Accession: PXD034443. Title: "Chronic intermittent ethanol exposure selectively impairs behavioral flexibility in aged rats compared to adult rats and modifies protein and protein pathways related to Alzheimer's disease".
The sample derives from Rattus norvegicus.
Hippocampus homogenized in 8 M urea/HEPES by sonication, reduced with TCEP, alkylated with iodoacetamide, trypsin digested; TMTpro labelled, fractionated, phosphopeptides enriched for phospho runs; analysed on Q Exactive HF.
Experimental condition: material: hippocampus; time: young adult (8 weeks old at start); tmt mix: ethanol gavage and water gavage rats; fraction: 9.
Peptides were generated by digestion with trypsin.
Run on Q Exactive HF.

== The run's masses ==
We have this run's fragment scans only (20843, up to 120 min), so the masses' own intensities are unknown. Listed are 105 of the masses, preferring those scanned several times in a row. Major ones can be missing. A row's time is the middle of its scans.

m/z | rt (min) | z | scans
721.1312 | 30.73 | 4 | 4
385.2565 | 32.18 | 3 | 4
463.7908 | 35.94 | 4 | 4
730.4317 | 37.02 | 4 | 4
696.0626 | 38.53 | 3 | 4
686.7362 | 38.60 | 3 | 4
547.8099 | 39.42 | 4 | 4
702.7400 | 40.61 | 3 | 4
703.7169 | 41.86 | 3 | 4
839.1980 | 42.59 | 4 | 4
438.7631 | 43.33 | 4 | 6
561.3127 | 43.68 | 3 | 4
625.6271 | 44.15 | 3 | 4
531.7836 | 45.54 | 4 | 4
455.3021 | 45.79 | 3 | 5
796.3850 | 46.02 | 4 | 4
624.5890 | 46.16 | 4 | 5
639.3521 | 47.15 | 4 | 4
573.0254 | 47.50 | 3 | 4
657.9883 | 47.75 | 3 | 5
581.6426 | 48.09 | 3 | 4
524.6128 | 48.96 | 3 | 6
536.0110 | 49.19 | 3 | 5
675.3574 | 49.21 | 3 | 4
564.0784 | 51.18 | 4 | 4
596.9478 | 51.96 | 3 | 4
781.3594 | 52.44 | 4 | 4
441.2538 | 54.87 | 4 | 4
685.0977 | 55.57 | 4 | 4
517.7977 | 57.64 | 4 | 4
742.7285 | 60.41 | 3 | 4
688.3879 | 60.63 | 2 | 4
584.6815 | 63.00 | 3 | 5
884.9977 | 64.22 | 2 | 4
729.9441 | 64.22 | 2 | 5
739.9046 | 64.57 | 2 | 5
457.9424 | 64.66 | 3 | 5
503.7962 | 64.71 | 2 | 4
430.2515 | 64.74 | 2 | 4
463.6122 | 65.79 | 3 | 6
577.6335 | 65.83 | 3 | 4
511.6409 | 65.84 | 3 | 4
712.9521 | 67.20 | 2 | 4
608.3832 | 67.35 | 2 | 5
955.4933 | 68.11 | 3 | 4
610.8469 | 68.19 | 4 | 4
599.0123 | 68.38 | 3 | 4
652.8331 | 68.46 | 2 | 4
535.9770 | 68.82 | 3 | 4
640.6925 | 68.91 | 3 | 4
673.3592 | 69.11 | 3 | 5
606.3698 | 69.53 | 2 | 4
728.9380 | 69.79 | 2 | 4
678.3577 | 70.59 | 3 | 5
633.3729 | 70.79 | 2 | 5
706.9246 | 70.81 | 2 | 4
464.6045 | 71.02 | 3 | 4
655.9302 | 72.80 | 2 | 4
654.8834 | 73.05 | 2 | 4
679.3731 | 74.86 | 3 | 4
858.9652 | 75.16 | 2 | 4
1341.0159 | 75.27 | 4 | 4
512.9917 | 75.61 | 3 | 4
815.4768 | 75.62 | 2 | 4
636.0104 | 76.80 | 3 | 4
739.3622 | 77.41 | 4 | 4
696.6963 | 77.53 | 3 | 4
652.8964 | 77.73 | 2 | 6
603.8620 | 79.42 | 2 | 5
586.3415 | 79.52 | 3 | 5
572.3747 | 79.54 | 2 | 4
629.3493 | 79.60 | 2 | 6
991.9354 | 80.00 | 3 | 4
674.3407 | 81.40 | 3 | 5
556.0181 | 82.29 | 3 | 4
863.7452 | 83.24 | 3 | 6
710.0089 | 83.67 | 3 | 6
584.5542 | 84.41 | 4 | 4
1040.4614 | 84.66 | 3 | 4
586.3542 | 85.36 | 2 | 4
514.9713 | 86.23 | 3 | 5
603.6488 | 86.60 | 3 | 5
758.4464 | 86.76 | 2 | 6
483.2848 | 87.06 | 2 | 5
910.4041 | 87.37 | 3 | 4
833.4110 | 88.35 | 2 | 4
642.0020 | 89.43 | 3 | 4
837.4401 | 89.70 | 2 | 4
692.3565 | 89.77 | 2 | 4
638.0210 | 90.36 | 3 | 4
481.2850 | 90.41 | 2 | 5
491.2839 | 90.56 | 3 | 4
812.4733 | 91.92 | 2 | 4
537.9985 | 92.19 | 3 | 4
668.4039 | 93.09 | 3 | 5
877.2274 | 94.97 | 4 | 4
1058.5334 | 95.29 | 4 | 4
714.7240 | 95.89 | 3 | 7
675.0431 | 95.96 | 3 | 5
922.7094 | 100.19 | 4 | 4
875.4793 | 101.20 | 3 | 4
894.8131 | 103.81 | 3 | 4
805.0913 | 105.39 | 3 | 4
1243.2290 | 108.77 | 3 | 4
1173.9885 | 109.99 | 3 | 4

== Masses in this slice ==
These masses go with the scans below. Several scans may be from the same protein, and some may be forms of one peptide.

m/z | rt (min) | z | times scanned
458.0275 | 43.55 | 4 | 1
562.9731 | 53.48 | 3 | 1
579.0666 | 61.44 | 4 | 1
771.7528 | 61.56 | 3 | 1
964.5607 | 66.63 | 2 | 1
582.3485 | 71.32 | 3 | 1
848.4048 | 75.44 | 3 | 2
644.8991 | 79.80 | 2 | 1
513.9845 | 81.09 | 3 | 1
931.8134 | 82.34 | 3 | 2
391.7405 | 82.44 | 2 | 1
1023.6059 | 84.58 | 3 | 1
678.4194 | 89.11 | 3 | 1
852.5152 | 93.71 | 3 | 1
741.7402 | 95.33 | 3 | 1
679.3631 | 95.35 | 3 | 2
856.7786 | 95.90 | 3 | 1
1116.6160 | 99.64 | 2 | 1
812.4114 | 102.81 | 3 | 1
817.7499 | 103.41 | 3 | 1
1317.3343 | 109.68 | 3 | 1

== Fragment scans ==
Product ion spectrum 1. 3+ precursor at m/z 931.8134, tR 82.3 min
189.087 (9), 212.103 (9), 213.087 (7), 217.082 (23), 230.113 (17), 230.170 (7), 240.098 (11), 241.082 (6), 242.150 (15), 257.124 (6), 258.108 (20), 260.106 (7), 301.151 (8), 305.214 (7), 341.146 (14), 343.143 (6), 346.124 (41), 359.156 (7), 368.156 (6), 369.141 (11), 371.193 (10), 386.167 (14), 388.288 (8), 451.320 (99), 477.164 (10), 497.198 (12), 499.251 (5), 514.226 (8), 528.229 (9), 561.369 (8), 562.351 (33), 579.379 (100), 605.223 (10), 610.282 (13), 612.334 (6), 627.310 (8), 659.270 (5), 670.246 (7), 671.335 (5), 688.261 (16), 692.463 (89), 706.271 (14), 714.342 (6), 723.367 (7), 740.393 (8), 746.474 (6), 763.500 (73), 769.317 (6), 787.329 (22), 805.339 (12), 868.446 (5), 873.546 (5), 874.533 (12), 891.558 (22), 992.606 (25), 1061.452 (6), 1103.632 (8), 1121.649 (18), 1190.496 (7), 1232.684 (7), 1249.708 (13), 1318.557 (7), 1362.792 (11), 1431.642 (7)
Assignment: SEEMQTVQQEQILQETQALQK(tmtpro)
Confidence: near certain, 99%
Protein: Plectin (Plec, P30427)
Ions assigned:
579.379 y2
451.320 y1
692.463 y3
763.500 y4
346.124 b3
562.351 y2-17
992.606 y6
217.082 b2
787.329 b7-18
891.558 y5
258.108 QE internal
1121.649 y7
230.113 QT internal
688.261 b6-18
242.150 QI internal
386.167 QQE internal
706.271 b6
341.146 QET-18 internal
1249.708 y8
805.339 b7
874.533 y5-17
1362.792 y9
240.098 QE-18 internal
371.193 EQI internal
477.164 b4
605.223 b5
189.087 a2
212.103 QT-18 internal
514.226 QQEQ internal
561.369 y2-18
301.151 TQA internal
1103.632 y7-18
1190.496 b10
305.214 intact tag
1318.557 b11
1232.684 y8-17
260.106 MQ internal
1431.642 b12
359.156 QET internal
257.124 QQ internal
746.474 y4-17
1061.452 b9
368.156 QQE-18 internal
499.251 QEQI internal

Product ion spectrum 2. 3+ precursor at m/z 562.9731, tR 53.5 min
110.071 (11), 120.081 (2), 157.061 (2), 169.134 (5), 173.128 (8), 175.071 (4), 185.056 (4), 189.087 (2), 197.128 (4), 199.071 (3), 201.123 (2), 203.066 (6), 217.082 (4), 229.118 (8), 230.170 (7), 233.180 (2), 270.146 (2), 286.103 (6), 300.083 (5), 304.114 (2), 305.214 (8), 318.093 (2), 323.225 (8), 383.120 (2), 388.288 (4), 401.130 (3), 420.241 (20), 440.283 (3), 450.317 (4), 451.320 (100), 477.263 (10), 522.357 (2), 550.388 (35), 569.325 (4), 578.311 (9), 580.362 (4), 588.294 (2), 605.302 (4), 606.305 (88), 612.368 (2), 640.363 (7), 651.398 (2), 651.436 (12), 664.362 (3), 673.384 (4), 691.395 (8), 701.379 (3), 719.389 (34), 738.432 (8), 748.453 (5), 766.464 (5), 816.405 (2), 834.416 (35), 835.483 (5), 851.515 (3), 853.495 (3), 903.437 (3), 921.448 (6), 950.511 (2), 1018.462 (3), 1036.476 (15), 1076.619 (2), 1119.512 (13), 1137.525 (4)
Assignment: (tmtpro)-N(deam)GEIDSDTVK(tmtpro)
Confidence: near certain, 99%
Protein: ATP-dependent 6-phosphofructokinase, platelet type (Pfkp, P47860)
Ions assigned:
451.320 y1
606.305 b3
834.416 b5
550.388 y2
719.389 b4
420.241 b1
1036.476 b7
1119.512 b8-18
651.436 y3
477.263 b2
578.311 a3
305.214 intact tag
229.118 ID internal
691.395 a4
173.128 TV-28 internal
203.066 DS internal
921.448 b6
286.103 SDT-18 internal
748.453 y4-18
300.083 DSD-18 internal
766.464 y4
835.483 y5-18
185.056 DS-18 internal
175.071 DS-28 internal
1137.525 b8
217.082 DT internal
701.379 b4-18
199.071 DT-18 internal
853.495 y5
903.437 b6-18
1018.462 b7-18
201.123 TV internal
950.511 y6-18
304.114 SDT internal
816.405 b5-18
588.294 b3-18
318.093 DSD internal
189.087 DT-28 internal

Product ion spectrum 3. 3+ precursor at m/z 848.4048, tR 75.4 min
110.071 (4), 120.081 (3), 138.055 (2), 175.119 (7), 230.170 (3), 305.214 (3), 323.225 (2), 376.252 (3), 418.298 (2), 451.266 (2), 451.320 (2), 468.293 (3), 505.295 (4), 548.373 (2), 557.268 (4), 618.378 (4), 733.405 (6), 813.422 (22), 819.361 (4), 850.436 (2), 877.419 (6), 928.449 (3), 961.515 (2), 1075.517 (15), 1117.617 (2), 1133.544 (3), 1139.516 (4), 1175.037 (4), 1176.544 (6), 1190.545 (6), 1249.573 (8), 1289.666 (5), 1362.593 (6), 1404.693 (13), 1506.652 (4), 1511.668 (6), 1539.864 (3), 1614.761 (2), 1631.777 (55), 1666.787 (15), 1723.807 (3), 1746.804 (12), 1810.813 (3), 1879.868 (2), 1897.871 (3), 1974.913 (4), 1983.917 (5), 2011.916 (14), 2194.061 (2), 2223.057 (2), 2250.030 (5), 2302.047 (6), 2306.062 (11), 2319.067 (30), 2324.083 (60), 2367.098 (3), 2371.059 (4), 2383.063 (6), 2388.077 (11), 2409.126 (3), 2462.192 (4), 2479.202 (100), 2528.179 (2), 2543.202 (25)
Assignment: (tmtpro)-AELDDLRGDDFN(deam)GSSNPLM(ox)R
Confidence: very likely, 90%
Close rivals: (tmtpro)-AELDDLRGDDFN(deam)GSSNP(ox)LMR (long shot, 5%)
Protein: MTCL family member 3 (Mtcl3, A0ABK0L8H3)
Ions assigned for the leading candidate:
1631.777 y15-64
2543.202 precursor
813.422 y8-64
1075.517 y10-64
1666.787 b12
2011.916 b16
1404.693 b10
1746.804 y16-64
175.119 y1
733.405 b4
1190.545 y11-64
877.419 y8
1362.593 y13-64
1176.544 b19-17^2+
1983.917 a16
1289.666 b9
1139.516 y10
1974.913 y18-64
505.295 b2
618.378 b3
120.081 imm(F)
376.252 b1
468.293 y4-64
1897.871 b15
928.449 y9-64
305.214 intact tag
1723.807 b13
961.515 b6
1117.617 b7
1879.868 b15-18

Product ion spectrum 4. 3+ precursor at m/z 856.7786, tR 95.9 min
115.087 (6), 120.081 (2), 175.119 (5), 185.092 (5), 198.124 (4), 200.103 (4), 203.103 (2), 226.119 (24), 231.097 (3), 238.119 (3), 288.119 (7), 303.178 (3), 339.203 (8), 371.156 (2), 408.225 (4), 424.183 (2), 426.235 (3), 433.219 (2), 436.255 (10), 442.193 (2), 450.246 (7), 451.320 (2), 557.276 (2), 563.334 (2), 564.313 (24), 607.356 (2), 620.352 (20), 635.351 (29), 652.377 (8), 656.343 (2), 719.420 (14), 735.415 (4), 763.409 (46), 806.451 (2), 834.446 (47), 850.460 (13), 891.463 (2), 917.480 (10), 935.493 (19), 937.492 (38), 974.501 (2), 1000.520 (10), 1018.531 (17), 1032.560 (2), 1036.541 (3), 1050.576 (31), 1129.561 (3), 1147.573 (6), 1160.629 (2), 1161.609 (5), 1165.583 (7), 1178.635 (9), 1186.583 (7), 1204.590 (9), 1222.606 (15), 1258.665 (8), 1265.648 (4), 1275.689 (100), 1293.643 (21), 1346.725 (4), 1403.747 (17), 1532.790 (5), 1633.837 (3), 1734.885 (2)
Assignment: (tmtpro)-MQAQATTEGAPQLSMVGLFQR
Confidence: near certain, 99%
Protein: Mitochondrial adenyl nucleotide antiporter SLC25A24 (Slc25a24, B1WC67)
Ions assigned:
1275.689 y11
834.446 b5
763.409 b4
937.492 y8
1050.576 y9
635.351 b3
226.119 PQ internal
564.313 b2
1293.643 b10
620.352 y5
935.493 b6
1403.747 y13
1018.531 b7-18
1222.606 b9
719.420 y6
850.460 y7
917.480 b6-18
436.255 b1
1178.635 y10
1204.590 b9-18
1258.665 y11-17
339.203 PQL internal
288.119 TEG internal
1165.583 b8
450.246 y3
1147.573 b8-18
175.119 y1
1532.790 y14
1161.609 y10-17
185.092 TT-18 internal
1346.725 y12
198.124 PQ-28 internal
1265.648 a10
200.103 QA internal
735.415 a4
426.235 PQLS internal
1036.541 b7
1633.837 y15
231.097 TE internal
303.178 y2
120.081 imm(F)
806.451 a5
607.356 a3
1160.629 y10-18
563.334 y4
203.103 TT internal
1032.560 y9-18
557.276 PQLSM internal
656.343 PQLSMV internal
433.219 y3-17
1734.885 y16

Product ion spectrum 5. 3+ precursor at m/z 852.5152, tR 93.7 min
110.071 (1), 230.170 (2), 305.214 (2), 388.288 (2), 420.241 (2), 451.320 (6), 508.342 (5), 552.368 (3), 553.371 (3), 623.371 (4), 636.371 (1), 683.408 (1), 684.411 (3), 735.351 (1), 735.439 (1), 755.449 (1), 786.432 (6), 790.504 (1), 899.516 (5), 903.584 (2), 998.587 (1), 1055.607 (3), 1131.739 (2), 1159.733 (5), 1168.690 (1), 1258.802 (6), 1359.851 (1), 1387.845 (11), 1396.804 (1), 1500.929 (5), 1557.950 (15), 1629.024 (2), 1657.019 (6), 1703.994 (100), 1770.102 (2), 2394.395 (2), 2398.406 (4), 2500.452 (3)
Assignment: (tmtpro)-DK(tmtpro)PPLVELGVLYDGK(tmtpro)
Confidence: near certain, 99%
Protein: DENN domain containing 4B (Dennd4b, F1LTT7)
Ions assigned:
1703.994 y13
1557.950 b9
1387.845 b7
786.432 y4
1657.019 b10
451.320 y1
1258.802 b6
1159.733 b5
508.342 y2
1500.929 b8
899.516 y5
623.371 y3
1055.607 y7
1131.739 a5
305.214 intact tag
420.241 b1
1629.024 a10
1770.102 b11
755.449 y11^2+
1168.690 y8
998.587 y6
1359.851 a7
1396.804 y10

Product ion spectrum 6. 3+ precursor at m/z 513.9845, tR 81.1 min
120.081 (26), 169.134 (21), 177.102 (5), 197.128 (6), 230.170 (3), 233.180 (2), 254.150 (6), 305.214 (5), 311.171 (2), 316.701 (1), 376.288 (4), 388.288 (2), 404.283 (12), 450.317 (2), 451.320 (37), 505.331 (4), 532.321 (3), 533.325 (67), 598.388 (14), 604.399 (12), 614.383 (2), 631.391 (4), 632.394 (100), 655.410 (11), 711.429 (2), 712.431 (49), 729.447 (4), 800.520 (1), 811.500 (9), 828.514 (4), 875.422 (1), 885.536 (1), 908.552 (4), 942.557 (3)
Assignment: (tmtpro)-VEVPVGGFK(tmtpro)
Confidence: near certain, 99%
Protein: Plectin (Plec, P30427)
Ions assigned:
632.394 b3
533.325 b2
712.431 y4
451.320 y1
120.081 imm(F)
169.134 VP-28 internal
598.388 y2
604.399 a3
404.283 b1
655.410 y3
811.500 y5
197.128 VP internal
254.150 PVG internal
305.214 intact tag
908.552 y6
729.447 b4
505.331 a2
376.288 a1
828.514 b5
942.557 b7
711.429 b4-18
614.383 b3-18
311.171 PVGG internal
800.520 a5
885.536 b6

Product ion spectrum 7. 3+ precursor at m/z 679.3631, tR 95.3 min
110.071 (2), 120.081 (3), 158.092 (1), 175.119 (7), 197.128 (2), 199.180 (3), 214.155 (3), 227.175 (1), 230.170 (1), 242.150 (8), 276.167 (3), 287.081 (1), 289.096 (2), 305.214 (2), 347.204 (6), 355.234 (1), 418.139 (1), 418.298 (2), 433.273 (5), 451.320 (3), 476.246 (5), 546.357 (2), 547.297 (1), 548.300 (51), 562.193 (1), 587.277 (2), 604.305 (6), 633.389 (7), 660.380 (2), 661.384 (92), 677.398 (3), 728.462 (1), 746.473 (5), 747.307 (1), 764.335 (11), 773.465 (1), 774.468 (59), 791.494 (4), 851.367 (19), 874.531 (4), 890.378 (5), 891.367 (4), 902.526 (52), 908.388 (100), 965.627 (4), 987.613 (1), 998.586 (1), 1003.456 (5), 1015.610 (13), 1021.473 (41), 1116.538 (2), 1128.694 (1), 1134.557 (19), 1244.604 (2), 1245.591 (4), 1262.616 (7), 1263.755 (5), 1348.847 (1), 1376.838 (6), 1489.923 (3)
Assignment: (tmtpro)-QDLLQLLGSC(cam)QEATR
Confidence: near certain, 99%
Protein: UMP-CMP kinase 2, mitochondrial (Cmpk2, D3ZC63)
Ions assigned:
908.388 y8
661.384 b3
774.468 b4
902.526 b5
548.300 b2
1021.473 y9
1134.557 y10
851.367 y7
1015.610 b6
764.335 y6
242.150 LQ internal
1262.616 y11
633.389 a3
175.119 y1
604.305 y5
347.204 y3
890.378 y8-18
433.273 b1
476.246 y4
1003.456 y9-18
746.473 a4
891.367 y8-17
874.531 a5
1245.591 y11-17
214.155 LQ-28 internal
276.167 y2
199.180 LL-28 internal
1244.604 y11-18
305.214 intact tag
289.096 C(cam)Q internal
1116.538 y10-18
587.277 y5-17
747.307 y6-17
355.234 LLQ internal
227.175 LL internal
418.139 C(cam)QE internal
158.092 y1-17
998.586 b6-17
987.613 a6
1128.694 b7

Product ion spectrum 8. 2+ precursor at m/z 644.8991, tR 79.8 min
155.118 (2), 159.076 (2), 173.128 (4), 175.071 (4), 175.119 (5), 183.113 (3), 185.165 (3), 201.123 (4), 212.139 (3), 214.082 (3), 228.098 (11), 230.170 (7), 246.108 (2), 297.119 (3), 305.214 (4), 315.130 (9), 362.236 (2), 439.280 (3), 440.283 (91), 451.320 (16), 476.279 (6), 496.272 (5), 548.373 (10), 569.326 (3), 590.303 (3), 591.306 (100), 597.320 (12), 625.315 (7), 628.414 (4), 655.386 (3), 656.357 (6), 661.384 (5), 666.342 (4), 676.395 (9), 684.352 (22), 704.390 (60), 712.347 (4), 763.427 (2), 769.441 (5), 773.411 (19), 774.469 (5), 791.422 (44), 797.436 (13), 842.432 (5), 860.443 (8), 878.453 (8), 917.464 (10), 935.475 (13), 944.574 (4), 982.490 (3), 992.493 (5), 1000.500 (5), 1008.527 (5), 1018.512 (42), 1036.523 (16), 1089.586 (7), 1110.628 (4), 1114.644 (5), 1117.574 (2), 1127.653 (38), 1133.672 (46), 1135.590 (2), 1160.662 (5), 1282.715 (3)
Assignment: (tmtpro)-NLELLGVAR
Confidence: toss-up, 55%
Close rivals: (tmtpro)-LNEILQVR (long shot, 35%)
Protein: Mitochondrial ribosomal protein L18 (Mrpl18, A0A8I6AV53), if the peptide is right
Ions assigned for the leading candidate:
175.119 y1
774.469 b4
661.384 b3
305.214 intact tag
628.414 y6
944.574 b6

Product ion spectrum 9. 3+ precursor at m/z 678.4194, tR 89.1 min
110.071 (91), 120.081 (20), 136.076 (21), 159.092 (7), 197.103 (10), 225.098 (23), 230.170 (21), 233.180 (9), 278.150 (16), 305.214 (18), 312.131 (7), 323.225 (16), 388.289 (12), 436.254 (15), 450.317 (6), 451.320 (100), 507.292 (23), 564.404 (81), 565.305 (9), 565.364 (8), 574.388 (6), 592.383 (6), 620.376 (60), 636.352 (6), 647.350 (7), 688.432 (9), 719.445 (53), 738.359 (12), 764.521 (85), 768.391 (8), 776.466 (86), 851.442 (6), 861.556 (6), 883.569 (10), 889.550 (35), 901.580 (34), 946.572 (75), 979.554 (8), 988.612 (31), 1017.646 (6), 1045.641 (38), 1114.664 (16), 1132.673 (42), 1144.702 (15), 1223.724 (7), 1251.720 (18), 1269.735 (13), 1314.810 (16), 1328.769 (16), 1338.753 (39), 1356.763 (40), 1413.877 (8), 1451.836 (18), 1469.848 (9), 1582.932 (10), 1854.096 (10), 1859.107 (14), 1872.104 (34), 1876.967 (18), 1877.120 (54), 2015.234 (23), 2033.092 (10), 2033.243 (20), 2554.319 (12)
Assignment: (tmtpro)-MALVGLGVSHSILK(tmtpro)
Confidence: near certain, 99%
Protein: Cytochrome b-c1 complex subunit 2, mitochondrial (Uqcrc2, P32551)
Ions assigned:
451.320 y1
110.071 imm(H)
776.466 b5
764.521 y4
564.404 y2
946.572 b7
620.376 b3
719.445 b4
1132.673 b9
1356.763 b11
1338.753 b11-18
1045.641 b8
889.550 b6
901.580 y5
988.612 y6
507.292 b2
225.098 SH internal
2033.243 precursor
305.214 intact tag
1251.720 b10-18
1451.836 b12-18
1314.810 y10
1328.769 a11
1114.664 b9-18
1144.702 y8
436.254 b1
1269.735 b10
883.569 y5-18
1582.932 b13
197.103 SH-28 internal
1469.848 b12
1413.877 y11
312.131 SHS internal
592.383 a3
1017.646 a8
861.556 a6

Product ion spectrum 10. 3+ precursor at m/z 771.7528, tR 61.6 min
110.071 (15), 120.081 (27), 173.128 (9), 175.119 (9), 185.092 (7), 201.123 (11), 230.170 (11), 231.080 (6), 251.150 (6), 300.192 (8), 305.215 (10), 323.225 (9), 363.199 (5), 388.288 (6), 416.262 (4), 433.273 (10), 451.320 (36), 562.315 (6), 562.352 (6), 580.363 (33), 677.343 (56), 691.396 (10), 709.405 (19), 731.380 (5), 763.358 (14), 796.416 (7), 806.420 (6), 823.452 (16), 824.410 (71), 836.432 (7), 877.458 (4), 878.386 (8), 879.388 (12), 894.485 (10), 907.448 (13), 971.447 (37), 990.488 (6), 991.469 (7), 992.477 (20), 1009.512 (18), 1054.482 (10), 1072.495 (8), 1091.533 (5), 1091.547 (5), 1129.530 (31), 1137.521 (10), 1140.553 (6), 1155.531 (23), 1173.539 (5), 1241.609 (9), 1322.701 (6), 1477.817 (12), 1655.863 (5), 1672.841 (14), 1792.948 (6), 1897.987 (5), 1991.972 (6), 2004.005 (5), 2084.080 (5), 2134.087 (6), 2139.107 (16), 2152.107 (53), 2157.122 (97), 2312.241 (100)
Assignment: (tmtpro)-SESLDEEEK(tmtpro)LELQR
Confidence: very likely, 90%
Protein: cAMP regulated phosphoprotein 21 (Arpp21, A0A0G2JVX9)
Ions assigned:
1477.817 y9
305.215 intact tag
175.119 y1
836.432 b5
1792.948 y12
1655.863 b9
1897.987 b11
416.262 y3
Another precursor seems to contribute: (tmtpro)-QEDFM(ox)TTMDANEEK(tmtpro), 3+, precursor 771.70. Ions: y1 451.320, b2 562.315, y2 580.363, b3 677.343, y3 709.405, y4 823.452, b4 824.410, y5 894.485, b5 971.447, y6 1009.512, b6 1072.495, y7 1140.553, b7 1173.539

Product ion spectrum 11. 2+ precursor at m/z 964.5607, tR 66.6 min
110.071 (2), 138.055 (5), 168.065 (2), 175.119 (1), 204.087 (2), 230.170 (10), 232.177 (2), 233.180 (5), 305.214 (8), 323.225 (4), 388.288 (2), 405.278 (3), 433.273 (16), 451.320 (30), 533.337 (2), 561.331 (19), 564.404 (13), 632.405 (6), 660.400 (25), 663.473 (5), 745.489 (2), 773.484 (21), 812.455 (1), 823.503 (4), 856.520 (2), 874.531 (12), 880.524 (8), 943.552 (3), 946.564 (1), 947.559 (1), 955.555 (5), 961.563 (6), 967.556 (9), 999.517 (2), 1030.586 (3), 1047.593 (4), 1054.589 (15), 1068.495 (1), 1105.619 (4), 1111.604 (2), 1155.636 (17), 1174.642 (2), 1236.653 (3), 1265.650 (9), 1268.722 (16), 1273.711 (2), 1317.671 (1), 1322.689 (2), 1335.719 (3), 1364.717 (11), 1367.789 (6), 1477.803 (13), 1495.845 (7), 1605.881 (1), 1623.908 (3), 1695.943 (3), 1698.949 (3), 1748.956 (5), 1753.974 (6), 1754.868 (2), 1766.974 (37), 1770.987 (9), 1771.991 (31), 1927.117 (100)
Assignment: (tmtpro)-QQVLTSSGC(cam)VIK(tmtpro)
Confidence: near certain, 99%
Protein: C-type lectin domain containing 16A (Clec16a, A0A8I5ZW56)
Ions assigned:
451.320 y1
660.400 b3
773.484 b4
561.331 b2
1155.636 y8
433.273 b1
1268.722 y9
1054.589 y7
564.404 y2
1477.803 b11
874.531 b5
1364.717 b10
967.556 y6
1265.650 b9
880.524 y5
305.214 intact tag
1495.845 y11
1367.789 y10
961.563 b6
632.405 a3
955.555 precursor-18^2+
663.473 y3
1105.619 b8
823.503 y4
943.552 b6-18
405.278 a1
1030.586 b7-18
533.337 a2
745.489 a4
856.520 b5-18

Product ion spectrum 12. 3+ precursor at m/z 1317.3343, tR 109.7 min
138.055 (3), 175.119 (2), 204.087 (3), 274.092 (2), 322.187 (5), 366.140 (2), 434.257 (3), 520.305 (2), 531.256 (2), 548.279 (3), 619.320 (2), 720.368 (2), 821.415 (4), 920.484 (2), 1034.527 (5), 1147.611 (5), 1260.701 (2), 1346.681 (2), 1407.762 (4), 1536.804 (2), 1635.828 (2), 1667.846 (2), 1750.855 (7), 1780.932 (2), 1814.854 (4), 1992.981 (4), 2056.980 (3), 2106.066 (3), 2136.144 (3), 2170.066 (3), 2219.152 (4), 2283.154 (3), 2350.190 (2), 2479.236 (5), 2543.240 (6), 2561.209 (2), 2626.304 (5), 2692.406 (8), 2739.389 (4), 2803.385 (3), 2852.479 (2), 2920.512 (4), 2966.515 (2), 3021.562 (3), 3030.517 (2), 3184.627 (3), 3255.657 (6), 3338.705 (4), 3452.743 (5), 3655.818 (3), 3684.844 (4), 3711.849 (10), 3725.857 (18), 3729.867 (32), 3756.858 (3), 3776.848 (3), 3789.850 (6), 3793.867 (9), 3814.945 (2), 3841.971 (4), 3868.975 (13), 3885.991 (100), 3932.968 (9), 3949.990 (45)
Assignment: (tmtpro)-ENM(ox)AYTVEGIRDDIEILMEFLLNVTTAPEFR
Confidence: near certain, 99%
Protein: Cytochrome b-c1 complex subunit 2, mitochondrial (Uqcrc2, P32551)
Ions assigned:
3949.990 precursor
2692.406 y23
1750.855 b13-64
3255.657 y28
2543.240 b19
2479.236 b19-64
1034.527 y9
1147.611 y10
3452.743 y30-64
2626.304 b20-64
322.187 y2
1407.762 y12
2920.512 y25
3338.705 y29-64
1814.854 b13
2739.389 b21-64
821.415 y7
2219.152 b17-64
1992.981 b15-64
2283.154 b17
2056.980 b15
2803.385 b21
2170.066 b16
434.257 b1
548.279 y4
2106.066 b16-64
2136.144 y18
3021.562 y26
3184.627 y27
1536.804 y13
2966.515 b23-64
531.256 y4-17
1260.701 y11
2350.190 b18-64
920.484 y8
175.119 y1
1667.846 y14
520.305 a2
2852.479 b22-64
1635.828 b12-64
619.320 y5
3030.517 b23
1780.932 y15
720.368 y6

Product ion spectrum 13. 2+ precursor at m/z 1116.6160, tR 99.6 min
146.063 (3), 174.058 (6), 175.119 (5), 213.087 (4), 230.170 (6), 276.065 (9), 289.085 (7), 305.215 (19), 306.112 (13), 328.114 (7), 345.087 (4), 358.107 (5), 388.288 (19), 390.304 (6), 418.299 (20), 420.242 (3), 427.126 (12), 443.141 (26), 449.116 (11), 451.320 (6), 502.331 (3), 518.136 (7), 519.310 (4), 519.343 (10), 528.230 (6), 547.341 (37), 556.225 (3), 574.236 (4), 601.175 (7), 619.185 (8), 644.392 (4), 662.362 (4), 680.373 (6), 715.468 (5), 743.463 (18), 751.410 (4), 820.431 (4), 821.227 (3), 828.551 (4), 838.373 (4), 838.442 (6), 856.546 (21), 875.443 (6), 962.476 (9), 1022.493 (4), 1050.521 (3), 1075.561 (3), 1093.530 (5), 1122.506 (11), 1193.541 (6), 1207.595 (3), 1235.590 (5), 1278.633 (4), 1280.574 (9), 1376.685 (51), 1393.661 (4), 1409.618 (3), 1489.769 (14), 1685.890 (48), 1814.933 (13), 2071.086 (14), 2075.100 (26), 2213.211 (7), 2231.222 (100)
Assignment: (tmtpro)-LEPVLPSVAALSSAGTMER
Confidence: near certain, 99%
Protein: Arf-GAP with coiled-coil, ANK repeat and PH domain-containing protein (Acap3, A0A8I6A5L6)
Ions assigned:
1376.685 y14
1685.890 y17
547.341 b2
856.546 b5
418.299 b1
305.215 intact tag
743.463 b4
1489.769 y15
1814.933 y18
519.343 a2
390.304 a1
715.468 a4
175.119 y1
1093.530 y11
644.392 b3
1022.493 y10
828.551 a5
838.373 y8

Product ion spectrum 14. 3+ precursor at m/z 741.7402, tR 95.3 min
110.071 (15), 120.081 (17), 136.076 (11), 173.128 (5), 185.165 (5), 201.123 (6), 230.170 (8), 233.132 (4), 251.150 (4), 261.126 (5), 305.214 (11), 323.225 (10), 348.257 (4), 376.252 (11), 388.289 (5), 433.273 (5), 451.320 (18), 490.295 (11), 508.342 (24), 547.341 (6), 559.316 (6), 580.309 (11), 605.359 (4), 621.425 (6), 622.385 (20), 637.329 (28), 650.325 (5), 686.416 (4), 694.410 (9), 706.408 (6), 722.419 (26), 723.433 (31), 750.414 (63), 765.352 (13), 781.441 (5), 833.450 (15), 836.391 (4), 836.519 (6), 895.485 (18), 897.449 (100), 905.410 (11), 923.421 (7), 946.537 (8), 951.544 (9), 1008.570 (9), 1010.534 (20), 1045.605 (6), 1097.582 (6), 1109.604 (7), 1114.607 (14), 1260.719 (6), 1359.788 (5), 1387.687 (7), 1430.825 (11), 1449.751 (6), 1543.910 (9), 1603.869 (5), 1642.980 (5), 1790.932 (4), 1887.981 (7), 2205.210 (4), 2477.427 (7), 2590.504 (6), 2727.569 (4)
Assignment: (tmtpro)-GAM(ox)GIM(ox)LVYDITNGK(tmtpro)
Confidence: near certain, 99%
Protein: Ras-related protein Rab-10 (Rab10, P35281)
Ions assigned:
897.449 b6
750.414 b5
723.433 y4
637.329 b4
722.419 a5
508.342 y2
1010.534 b7
622.385 y3
451.320 y1
833.450 b6-64
1114.607 y7
580.309 b3
305.214 intact tag
136.076 imm(Y)
951.544 y6
946.537 b7-64
1109.604 b8
1387.687 b10
706.408 y4-17
1045.605 b8-64
1097.582 y7-17
836.519 y5
261.126 IM(ox) internal
433.273 b2
686.416 b5-64
233.132 IM(ox)-28 internal
1790.932 y13
605.359 y3-17

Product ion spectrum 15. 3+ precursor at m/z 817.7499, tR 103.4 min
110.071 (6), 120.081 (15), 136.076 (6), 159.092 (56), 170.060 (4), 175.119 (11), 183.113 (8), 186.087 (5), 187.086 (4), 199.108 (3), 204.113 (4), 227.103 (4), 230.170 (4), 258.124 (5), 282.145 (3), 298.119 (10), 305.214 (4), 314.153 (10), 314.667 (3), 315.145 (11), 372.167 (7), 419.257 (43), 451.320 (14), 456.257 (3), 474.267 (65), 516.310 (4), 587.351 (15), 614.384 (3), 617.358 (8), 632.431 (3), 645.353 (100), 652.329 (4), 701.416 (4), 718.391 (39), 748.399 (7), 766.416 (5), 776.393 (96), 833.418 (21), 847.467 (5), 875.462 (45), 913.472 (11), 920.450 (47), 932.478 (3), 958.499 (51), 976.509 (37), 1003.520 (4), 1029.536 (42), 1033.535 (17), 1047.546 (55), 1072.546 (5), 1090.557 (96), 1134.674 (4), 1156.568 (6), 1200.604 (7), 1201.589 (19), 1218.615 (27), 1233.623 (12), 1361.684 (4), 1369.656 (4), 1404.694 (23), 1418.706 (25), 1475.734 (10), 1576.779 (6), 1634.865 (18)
Assignment: (tmtpro)-NPEMVTAWQGLSDMLPTTR
Confidence: near certain, 99%
Protein: Regulatory associated protein of MTOR, complex 1 (Rptor, D3ZDU2)
Ions assigned:
645.353 b3
1090.557 y10
776.393 b4
474.267 y4
159.092 imm(W)
1047.546 b7
958.499 b6-18
920.450 y8
875.462 b5
419.257 b1
1029.536 b7-18
718.391 y6
976.509 b6
1218.615 y11
1418.706 b10
1404.694 y12
833.418 y7
1201.589 y11-17
1033.535 y9
587.351 y5
1233.623 b8
315.145 WQ internal
175.119 y1
1475.734 y13
617.358 a3
1200.604 y11-18
372.167 WQG internal
748.399 a4
1576.779 y14
847.467 a5
258.124 AW internal
1072.546 y10-18
186.087 QG internal
1361.684 b9
305.214 intact tag
516.310 b2
227.103 PE internal
456.257 y4-18
199.108 PT internal

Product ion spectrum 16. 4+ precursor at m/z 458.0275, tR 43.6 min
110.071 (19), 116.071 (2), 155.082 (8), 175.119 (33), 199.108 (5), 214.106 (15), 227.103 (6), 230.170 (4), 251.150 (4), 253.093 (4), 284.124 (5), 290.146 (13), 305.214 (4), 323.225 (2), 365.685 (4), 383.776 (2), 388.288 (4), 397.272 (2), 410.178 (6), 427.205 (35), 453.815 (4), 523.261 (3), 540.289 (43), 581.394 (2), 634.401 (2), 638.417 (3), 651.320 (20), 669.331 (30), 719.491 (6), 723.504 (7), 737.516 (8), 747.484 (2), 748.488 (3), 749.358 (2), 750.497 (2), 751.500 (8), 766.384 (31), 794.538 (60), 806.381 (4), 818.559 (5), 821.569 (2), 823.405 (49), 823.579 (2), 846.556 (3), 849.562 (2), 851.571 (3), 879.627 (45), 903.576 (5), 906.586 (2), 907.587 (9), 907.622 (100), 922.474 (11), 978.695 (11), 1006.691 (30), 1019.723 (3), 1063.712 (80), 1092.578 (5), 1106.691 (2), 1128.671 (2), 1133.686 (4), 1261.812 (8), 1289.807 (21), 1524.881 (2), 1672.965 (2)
Assignment: (tmtpro)-K(tmtpro)GLVGPELHDR
Confidence: near certain, 99%
Protein: Plectin (Plec, P30427)
Ions assigned:
907.622 b3
1063.712 b5
794.538 b2
823.405 y7
879.627 a3
540.289 y4
427.205 y3
175.119 y1
766.384 y6
1006.691 b4
669.331 y5
1289.807 b7
651.320 y5-18
110.071 imm(H)
214.106 y3^2+
290.146 y2
978.695 a4
922.474 y8
737.516 b1
1261.812 a7
155.082 GP internal
227.103 PE internal
410.178 y3-17
1092.578 y10
284.124 GPE internal
199.108 PE-28 internal
253.093 HD internal
305.214 intact tag
251.150 LH internal
806.381 y7-17
523.261 y4-17
749.358 y6-17

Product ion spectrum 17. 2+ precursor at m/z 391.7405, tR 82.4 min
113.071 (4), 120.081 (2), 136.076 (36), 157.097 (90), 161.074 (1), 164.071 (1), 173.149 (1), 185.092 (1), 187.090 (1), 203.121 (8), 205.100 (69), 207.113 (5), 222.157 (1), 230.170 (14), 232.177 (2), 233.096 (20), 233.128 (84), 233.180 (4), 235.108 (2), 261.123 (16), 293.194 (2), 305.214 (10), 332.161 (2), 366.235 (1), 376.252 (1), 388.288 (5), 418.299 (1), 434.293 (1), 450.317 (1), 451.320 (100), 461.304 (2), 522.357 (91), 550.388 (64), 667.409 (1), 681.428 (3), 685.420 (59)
Assignment: none found

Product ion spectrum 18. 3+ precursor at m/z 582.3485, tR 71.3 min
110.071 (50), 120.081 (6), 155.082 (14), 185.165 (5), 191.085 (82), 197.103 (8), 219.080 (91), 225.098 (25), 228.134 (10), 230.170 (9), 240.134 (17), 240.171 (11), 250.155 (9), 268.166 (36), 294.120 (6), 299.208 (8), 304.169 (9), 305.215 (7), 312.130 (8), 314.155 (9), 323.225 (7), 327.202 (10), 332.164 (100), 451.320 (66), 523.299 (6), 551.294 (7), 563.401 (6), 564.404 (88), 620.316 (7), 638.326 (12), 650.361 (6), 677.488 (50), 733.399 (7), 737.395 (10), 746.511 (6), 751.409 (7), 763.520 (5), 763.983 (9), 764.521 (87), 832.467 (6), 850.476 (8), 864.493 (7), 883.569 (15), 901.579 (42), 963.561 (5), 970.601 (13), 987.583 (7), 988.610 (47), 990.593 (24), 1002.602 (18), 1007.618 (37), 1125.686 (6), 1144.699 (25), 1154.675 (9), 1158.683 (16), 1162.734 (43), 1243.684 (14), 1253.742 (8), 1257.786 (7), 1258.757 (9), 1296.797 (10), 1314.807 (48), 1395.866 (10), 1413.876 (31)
Compared with scan 9, the neutral mass is about 288.21 Da lighter. The peaks in common include that scan's y1, y2, y4, y5, y6, y8, y10 and y11. Moved by the same mass: that scan's b2 to 219.080, b3 to 332.164.
Assignment: M(ox)ALVGLGVSHSILK(tmtpro)
Confidence: near certain, 99%
Protein: Cytochrome b-c1 complex subunit 2, mitochondrial (Uqcrc2, P32551)
Ions assigned:
332.164 b3
219.080 b2
564.404 y2
764.521 y4
191.085 a2
451.320 y1
110.071 imm(H)
677.488 y3
1314.807 y10
988.610 y6
901.579 y5
268.166 b3-64
1413.876 y11
225.098 SH internal
1144.699 y8
883.569 y5-18
155.082 b2-64
970.601 y6-18
327.202 VGLG internal
1395.866 y11-18
228.134 GLG internal
1296.797 y10-18
763.983 y12^2+
304.169 a3
314.155 b3-18
312.130 SHS internal
197.103 SH-28 internal
305.215 intact tag
1257.786 y9
294.120 SHS-18 internal
746.511 y4-18

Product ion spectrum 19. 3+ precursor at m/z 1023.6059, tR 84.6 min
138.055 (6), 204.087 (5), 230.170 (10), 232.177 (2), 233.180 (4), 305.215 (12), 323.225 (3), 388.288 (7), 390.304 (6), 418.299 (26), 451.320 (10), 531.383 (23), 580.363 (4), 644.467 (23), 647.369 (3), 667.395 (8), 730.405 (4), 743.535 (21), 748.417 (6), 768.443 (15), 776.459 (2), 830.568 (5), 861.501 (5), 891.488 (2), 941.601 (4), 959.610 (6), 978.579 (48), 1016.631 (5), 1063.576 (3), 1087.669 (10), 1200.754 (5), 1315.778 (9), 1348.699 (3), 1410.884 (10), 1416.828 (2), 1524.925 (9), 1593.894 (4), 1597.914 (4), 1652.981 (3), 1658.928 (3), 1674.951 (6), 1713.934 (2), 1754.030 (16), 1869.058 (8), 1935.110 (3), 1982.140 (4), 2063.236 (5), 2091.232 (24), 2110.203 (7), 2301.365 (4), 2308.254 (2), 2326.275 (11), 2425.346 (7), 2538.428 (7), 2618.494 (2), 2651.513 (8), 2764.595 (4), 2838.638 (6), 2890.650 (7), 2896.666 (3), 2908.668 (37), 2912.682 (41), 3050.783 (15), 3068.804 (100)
Assignment: (tmtpro)-IIIVSEGAIDTQNK(tmtpro)PITSEK(tmtpro)
Confidence: near certain, 99%
Protein: ATP-dependent 6-phosphofructokinase, platelet type (Pfkp, P47860)
Ions assigned:
3068.804 precursor
978.579 y6
418.299 b1
2091.232 b14
644.467 b3
531.383 b2
743.535 b4
1754.030 y10
768.443 y4
305.215 intact tag
2326.275 y16
451.320 y1
1410.884 y7
1087.669 b8
1524.925 y8
1315.778 b10
2651.513 y19
1869.058 y11
667.395 y3
2425.346 y17
2110.203 y14
2538.428 y18
390.304 a1
959.610 b6
1016.631 b7
1200.754 b9
2063.236 a14
830.568 b5
1982.140 y12
941.601 b6-18
580.363 y2
2301.365 b16
1658.928 b13
1652.981 y9
2618.494 b19
2308.254 y16-18
776.459 TQNK(tmtpro) internal
1416.828 b11

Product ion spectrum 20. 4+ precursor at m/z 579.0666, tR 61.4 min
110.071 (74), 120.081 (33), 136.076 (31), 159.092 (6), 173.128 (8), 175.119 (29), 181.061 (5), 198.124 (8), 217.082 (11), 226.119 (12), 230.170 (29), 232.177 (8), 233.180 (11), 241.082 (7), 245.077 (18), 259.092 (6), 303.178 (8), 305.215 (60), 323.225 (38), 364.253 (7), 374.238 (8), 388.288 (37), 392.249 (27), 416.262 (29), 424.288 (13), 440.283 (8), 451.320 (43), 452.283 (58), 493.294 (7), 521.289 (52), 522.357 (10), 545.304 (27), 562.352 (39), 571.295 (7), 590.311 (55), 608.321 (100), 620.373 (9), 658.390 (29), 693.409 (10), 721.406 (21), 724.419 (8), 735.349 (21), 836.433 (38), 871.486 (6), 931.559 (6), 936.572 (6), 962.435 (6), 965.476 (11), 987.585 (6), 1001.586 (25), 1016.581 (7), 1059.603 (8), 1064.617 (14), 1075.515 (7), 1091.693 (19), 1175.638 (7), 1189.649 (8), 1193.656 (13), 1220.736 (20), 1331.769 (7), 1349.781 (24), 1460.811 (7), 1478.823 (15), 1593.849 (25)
Same neutral mass as scan 10, at another charge and at about the same time. Recurring here: scan 10's b5, y1 and y3.
Assignment: (tmtpro)-SESLDEEEK(tmtpro)LELQR
Confidence: near certain, 99%
Protein: cAMP regulated phosphoprotein 21 (Arpp21, A0A0G2JVX9)
Ions assigned:
608.321 b3
305.215 intact tag
590.311 b3-18
521.289 b2
836.433 b5
175.119 y1
658.390 y5
416.262 y3
392.249 b1
545.304 y4
721.406 b4
965.476 b6
693.409 a4
303.178 y2
493.294 a2
364.253 a1

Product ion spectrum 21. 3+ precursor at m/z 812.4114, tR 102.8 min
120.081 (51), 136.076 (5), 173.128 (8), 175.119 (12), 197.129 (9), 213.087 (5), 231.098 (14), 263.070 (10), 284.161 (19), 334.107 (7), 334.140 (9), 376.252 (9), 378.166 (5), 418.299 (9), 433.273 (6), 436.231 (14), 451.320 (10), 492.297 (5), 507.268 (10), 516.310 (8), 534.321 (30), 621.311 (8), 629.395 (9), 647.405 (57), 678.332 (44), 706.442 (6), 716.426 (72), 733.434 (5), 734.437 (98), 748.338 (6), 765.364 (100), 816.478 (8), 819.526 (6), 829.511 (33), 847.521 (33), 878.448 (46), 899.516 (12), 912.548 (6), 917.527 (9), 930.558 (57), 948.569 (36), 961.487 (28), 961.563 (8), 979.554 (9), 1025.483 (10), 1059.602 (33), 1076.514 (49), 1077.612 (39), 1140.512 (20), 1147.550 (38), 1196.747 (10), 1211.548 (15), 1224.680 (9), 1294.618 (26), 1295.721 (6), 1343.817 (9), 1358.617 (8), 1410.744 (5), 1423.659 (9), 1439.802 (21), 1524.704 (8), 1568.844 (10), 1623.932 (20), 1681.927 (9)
Assignment: (tmtpro)-AGTLSITEFADM(ox)LSGNAGGFR
Confidence: near certain, 99%
Protein: Plectin (Plec, P30427)
Ions assigned:
765.364 y8
734.437 b5
716.426 b5-18
930.558 b7-18
647.405 b4
120.081 imm(F)
1076.514 y11-64
878.448 y9
678.332 y7
1077.612 b8
1147.550 y12-64
948.569 b7
829.511 b6-18
847.521 b6
1059.602 b8-18
534.321 b3
961.487 y10-64
1294.618 y13-64
1140.512 y11
1211.548 y12
231.098 TE internal
436.231 y4
175.119 y1
507.268 y5
1025.483 y10
263.070 DM(ox) internal
1423.659 y14-64
334.140 FAD internal
1224.680 b9
376.252 b1
629.395 b4-18
1358.617 y13
1524.704 y15-64
516.310 b3-18
621.311 y6
334.107 ADM(ox) internal
748.338 y8-17
819.526 a6
433.273 b2
706.442 a5
1295.721 b10
1410.744 b11
378.166 TEF internal
213.087 TE-18 internal

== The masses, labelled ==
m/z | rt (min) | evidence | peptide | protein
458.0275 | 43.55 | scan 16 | (tmtpro)-K(tmtpro)GLVGPELHDR | Plec
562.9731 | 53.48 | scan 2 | (tmtpro)-N(deam)GEIDSDTVK(tmtpro) | Pfkp
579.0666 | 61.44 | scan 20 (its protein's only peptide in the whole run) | (tmtpro)-SESLDEEEK(tmtpro)LELQR | Arpp21 (rests on one peptide)
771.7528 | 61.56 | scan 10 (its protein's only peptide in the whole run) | (tmtpro)-SESLDEEEK(tmtpro)LELQR | Arpp21 (rests on one peptide)
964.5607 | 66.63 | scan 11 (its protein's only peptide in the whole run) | (tmtpro)-QQVLTSSGC(cam)VIK(tmtpro) | Clec16a (rests on one peptide)
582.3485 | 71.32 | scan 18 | M(ox)ALVGLGVSHSILK(tmtpro) | Uqcrc2
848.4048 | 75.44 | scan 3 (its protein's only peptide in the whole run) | (tmtpro)-AELDDLRGDDFN(deam)GSSNPLM(ox)R (site uncertain) | Mtcl3 (rests on one peptide)
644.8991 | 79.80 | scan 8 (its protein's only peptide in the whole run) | (tmtpro)-NLELLGVAR (uncertain) | Mrpl18, if the peptide is right (rests on one peptide)
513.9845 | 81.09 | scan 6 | (tmtpro)-VEVPVGGFK(tmtpro) | Plec
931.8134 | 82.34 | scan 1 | SEEMQTVQQEQILQETQALQK(tmtpro) | Plec
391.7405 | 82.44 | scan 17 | not assigned | -
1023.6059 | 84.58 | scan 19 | (tmtpro)-IIIVSEGAIDTQNK(tmtpro)PITSEK(tmtpro) | Pfkp
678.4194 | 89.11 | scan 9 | (tmtpro)-MALVGLGVSHSILK(tmtpro) | Uqcrc2
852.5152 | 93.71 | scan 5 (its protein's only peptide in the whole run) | (tmtpro)-DK(tmtpro)PPLVELGVLYDGK(tmtpro) | Dennd4b (rests on one peptide)
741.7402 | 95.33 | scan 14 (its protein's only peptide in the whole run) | (tmtpro)-GAM(ox)GIM(ox)LVYDITNGK(tmtpro) | Rab10 (rests on one peptide)
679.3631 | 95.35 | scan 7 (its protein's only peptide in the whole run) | (tmtpro)-QDLLQLLGSC(cam)QEATR | Cmpk2 (rests on one peptide)
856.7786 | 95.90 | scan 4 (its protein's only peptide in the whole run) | (tmtpro)-MQAQATTEGAPQLSMVGLFQR | Slc25a24 (rests on one peptide)
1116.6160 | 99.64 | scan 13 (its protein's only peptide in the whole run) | (tmtpro)-LEPVLPSVAALSSAGTMER | Acap3 (rests on one peptide)
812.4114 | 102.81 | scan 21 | (tmtpro)-AGTLSITEFADM(ox)LSGNAGGFR | Plec
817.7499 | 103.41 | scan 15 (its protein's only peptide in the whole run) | (tmtpro)-NPEMVTAWQGLSDMLPTTR | Rptor (rests on one peptide)
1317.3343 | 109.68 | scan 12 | (tmtpro)-ENM(ox)AYTVEGIRDDIEILMEFLLNVTTAPEFR | Uqcrc2

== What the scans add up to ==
- Scans 1, 6, 16 and 21: 4 peptides of Plectin (Plec, P30427). These scans cover residues 2613-2633, 3379-3387, 3890-3900 and 4364-4384 of its 4687 residues.
- Scans 2 and 19: 2 peptides of ATP-dependent 6-phosphofructokinase, platelet type (Pfkp, P47860). These scans cover residues 151-160 and 268-287 of its 788 residues.
- Scans 9, 12 and 18: 2 peptides of Cytochrome b-c1 complex subunit 2, mitochondrial (Uqcrc2, P32551). These scans cover residues 116-146 and 217-230 of its 452 residues.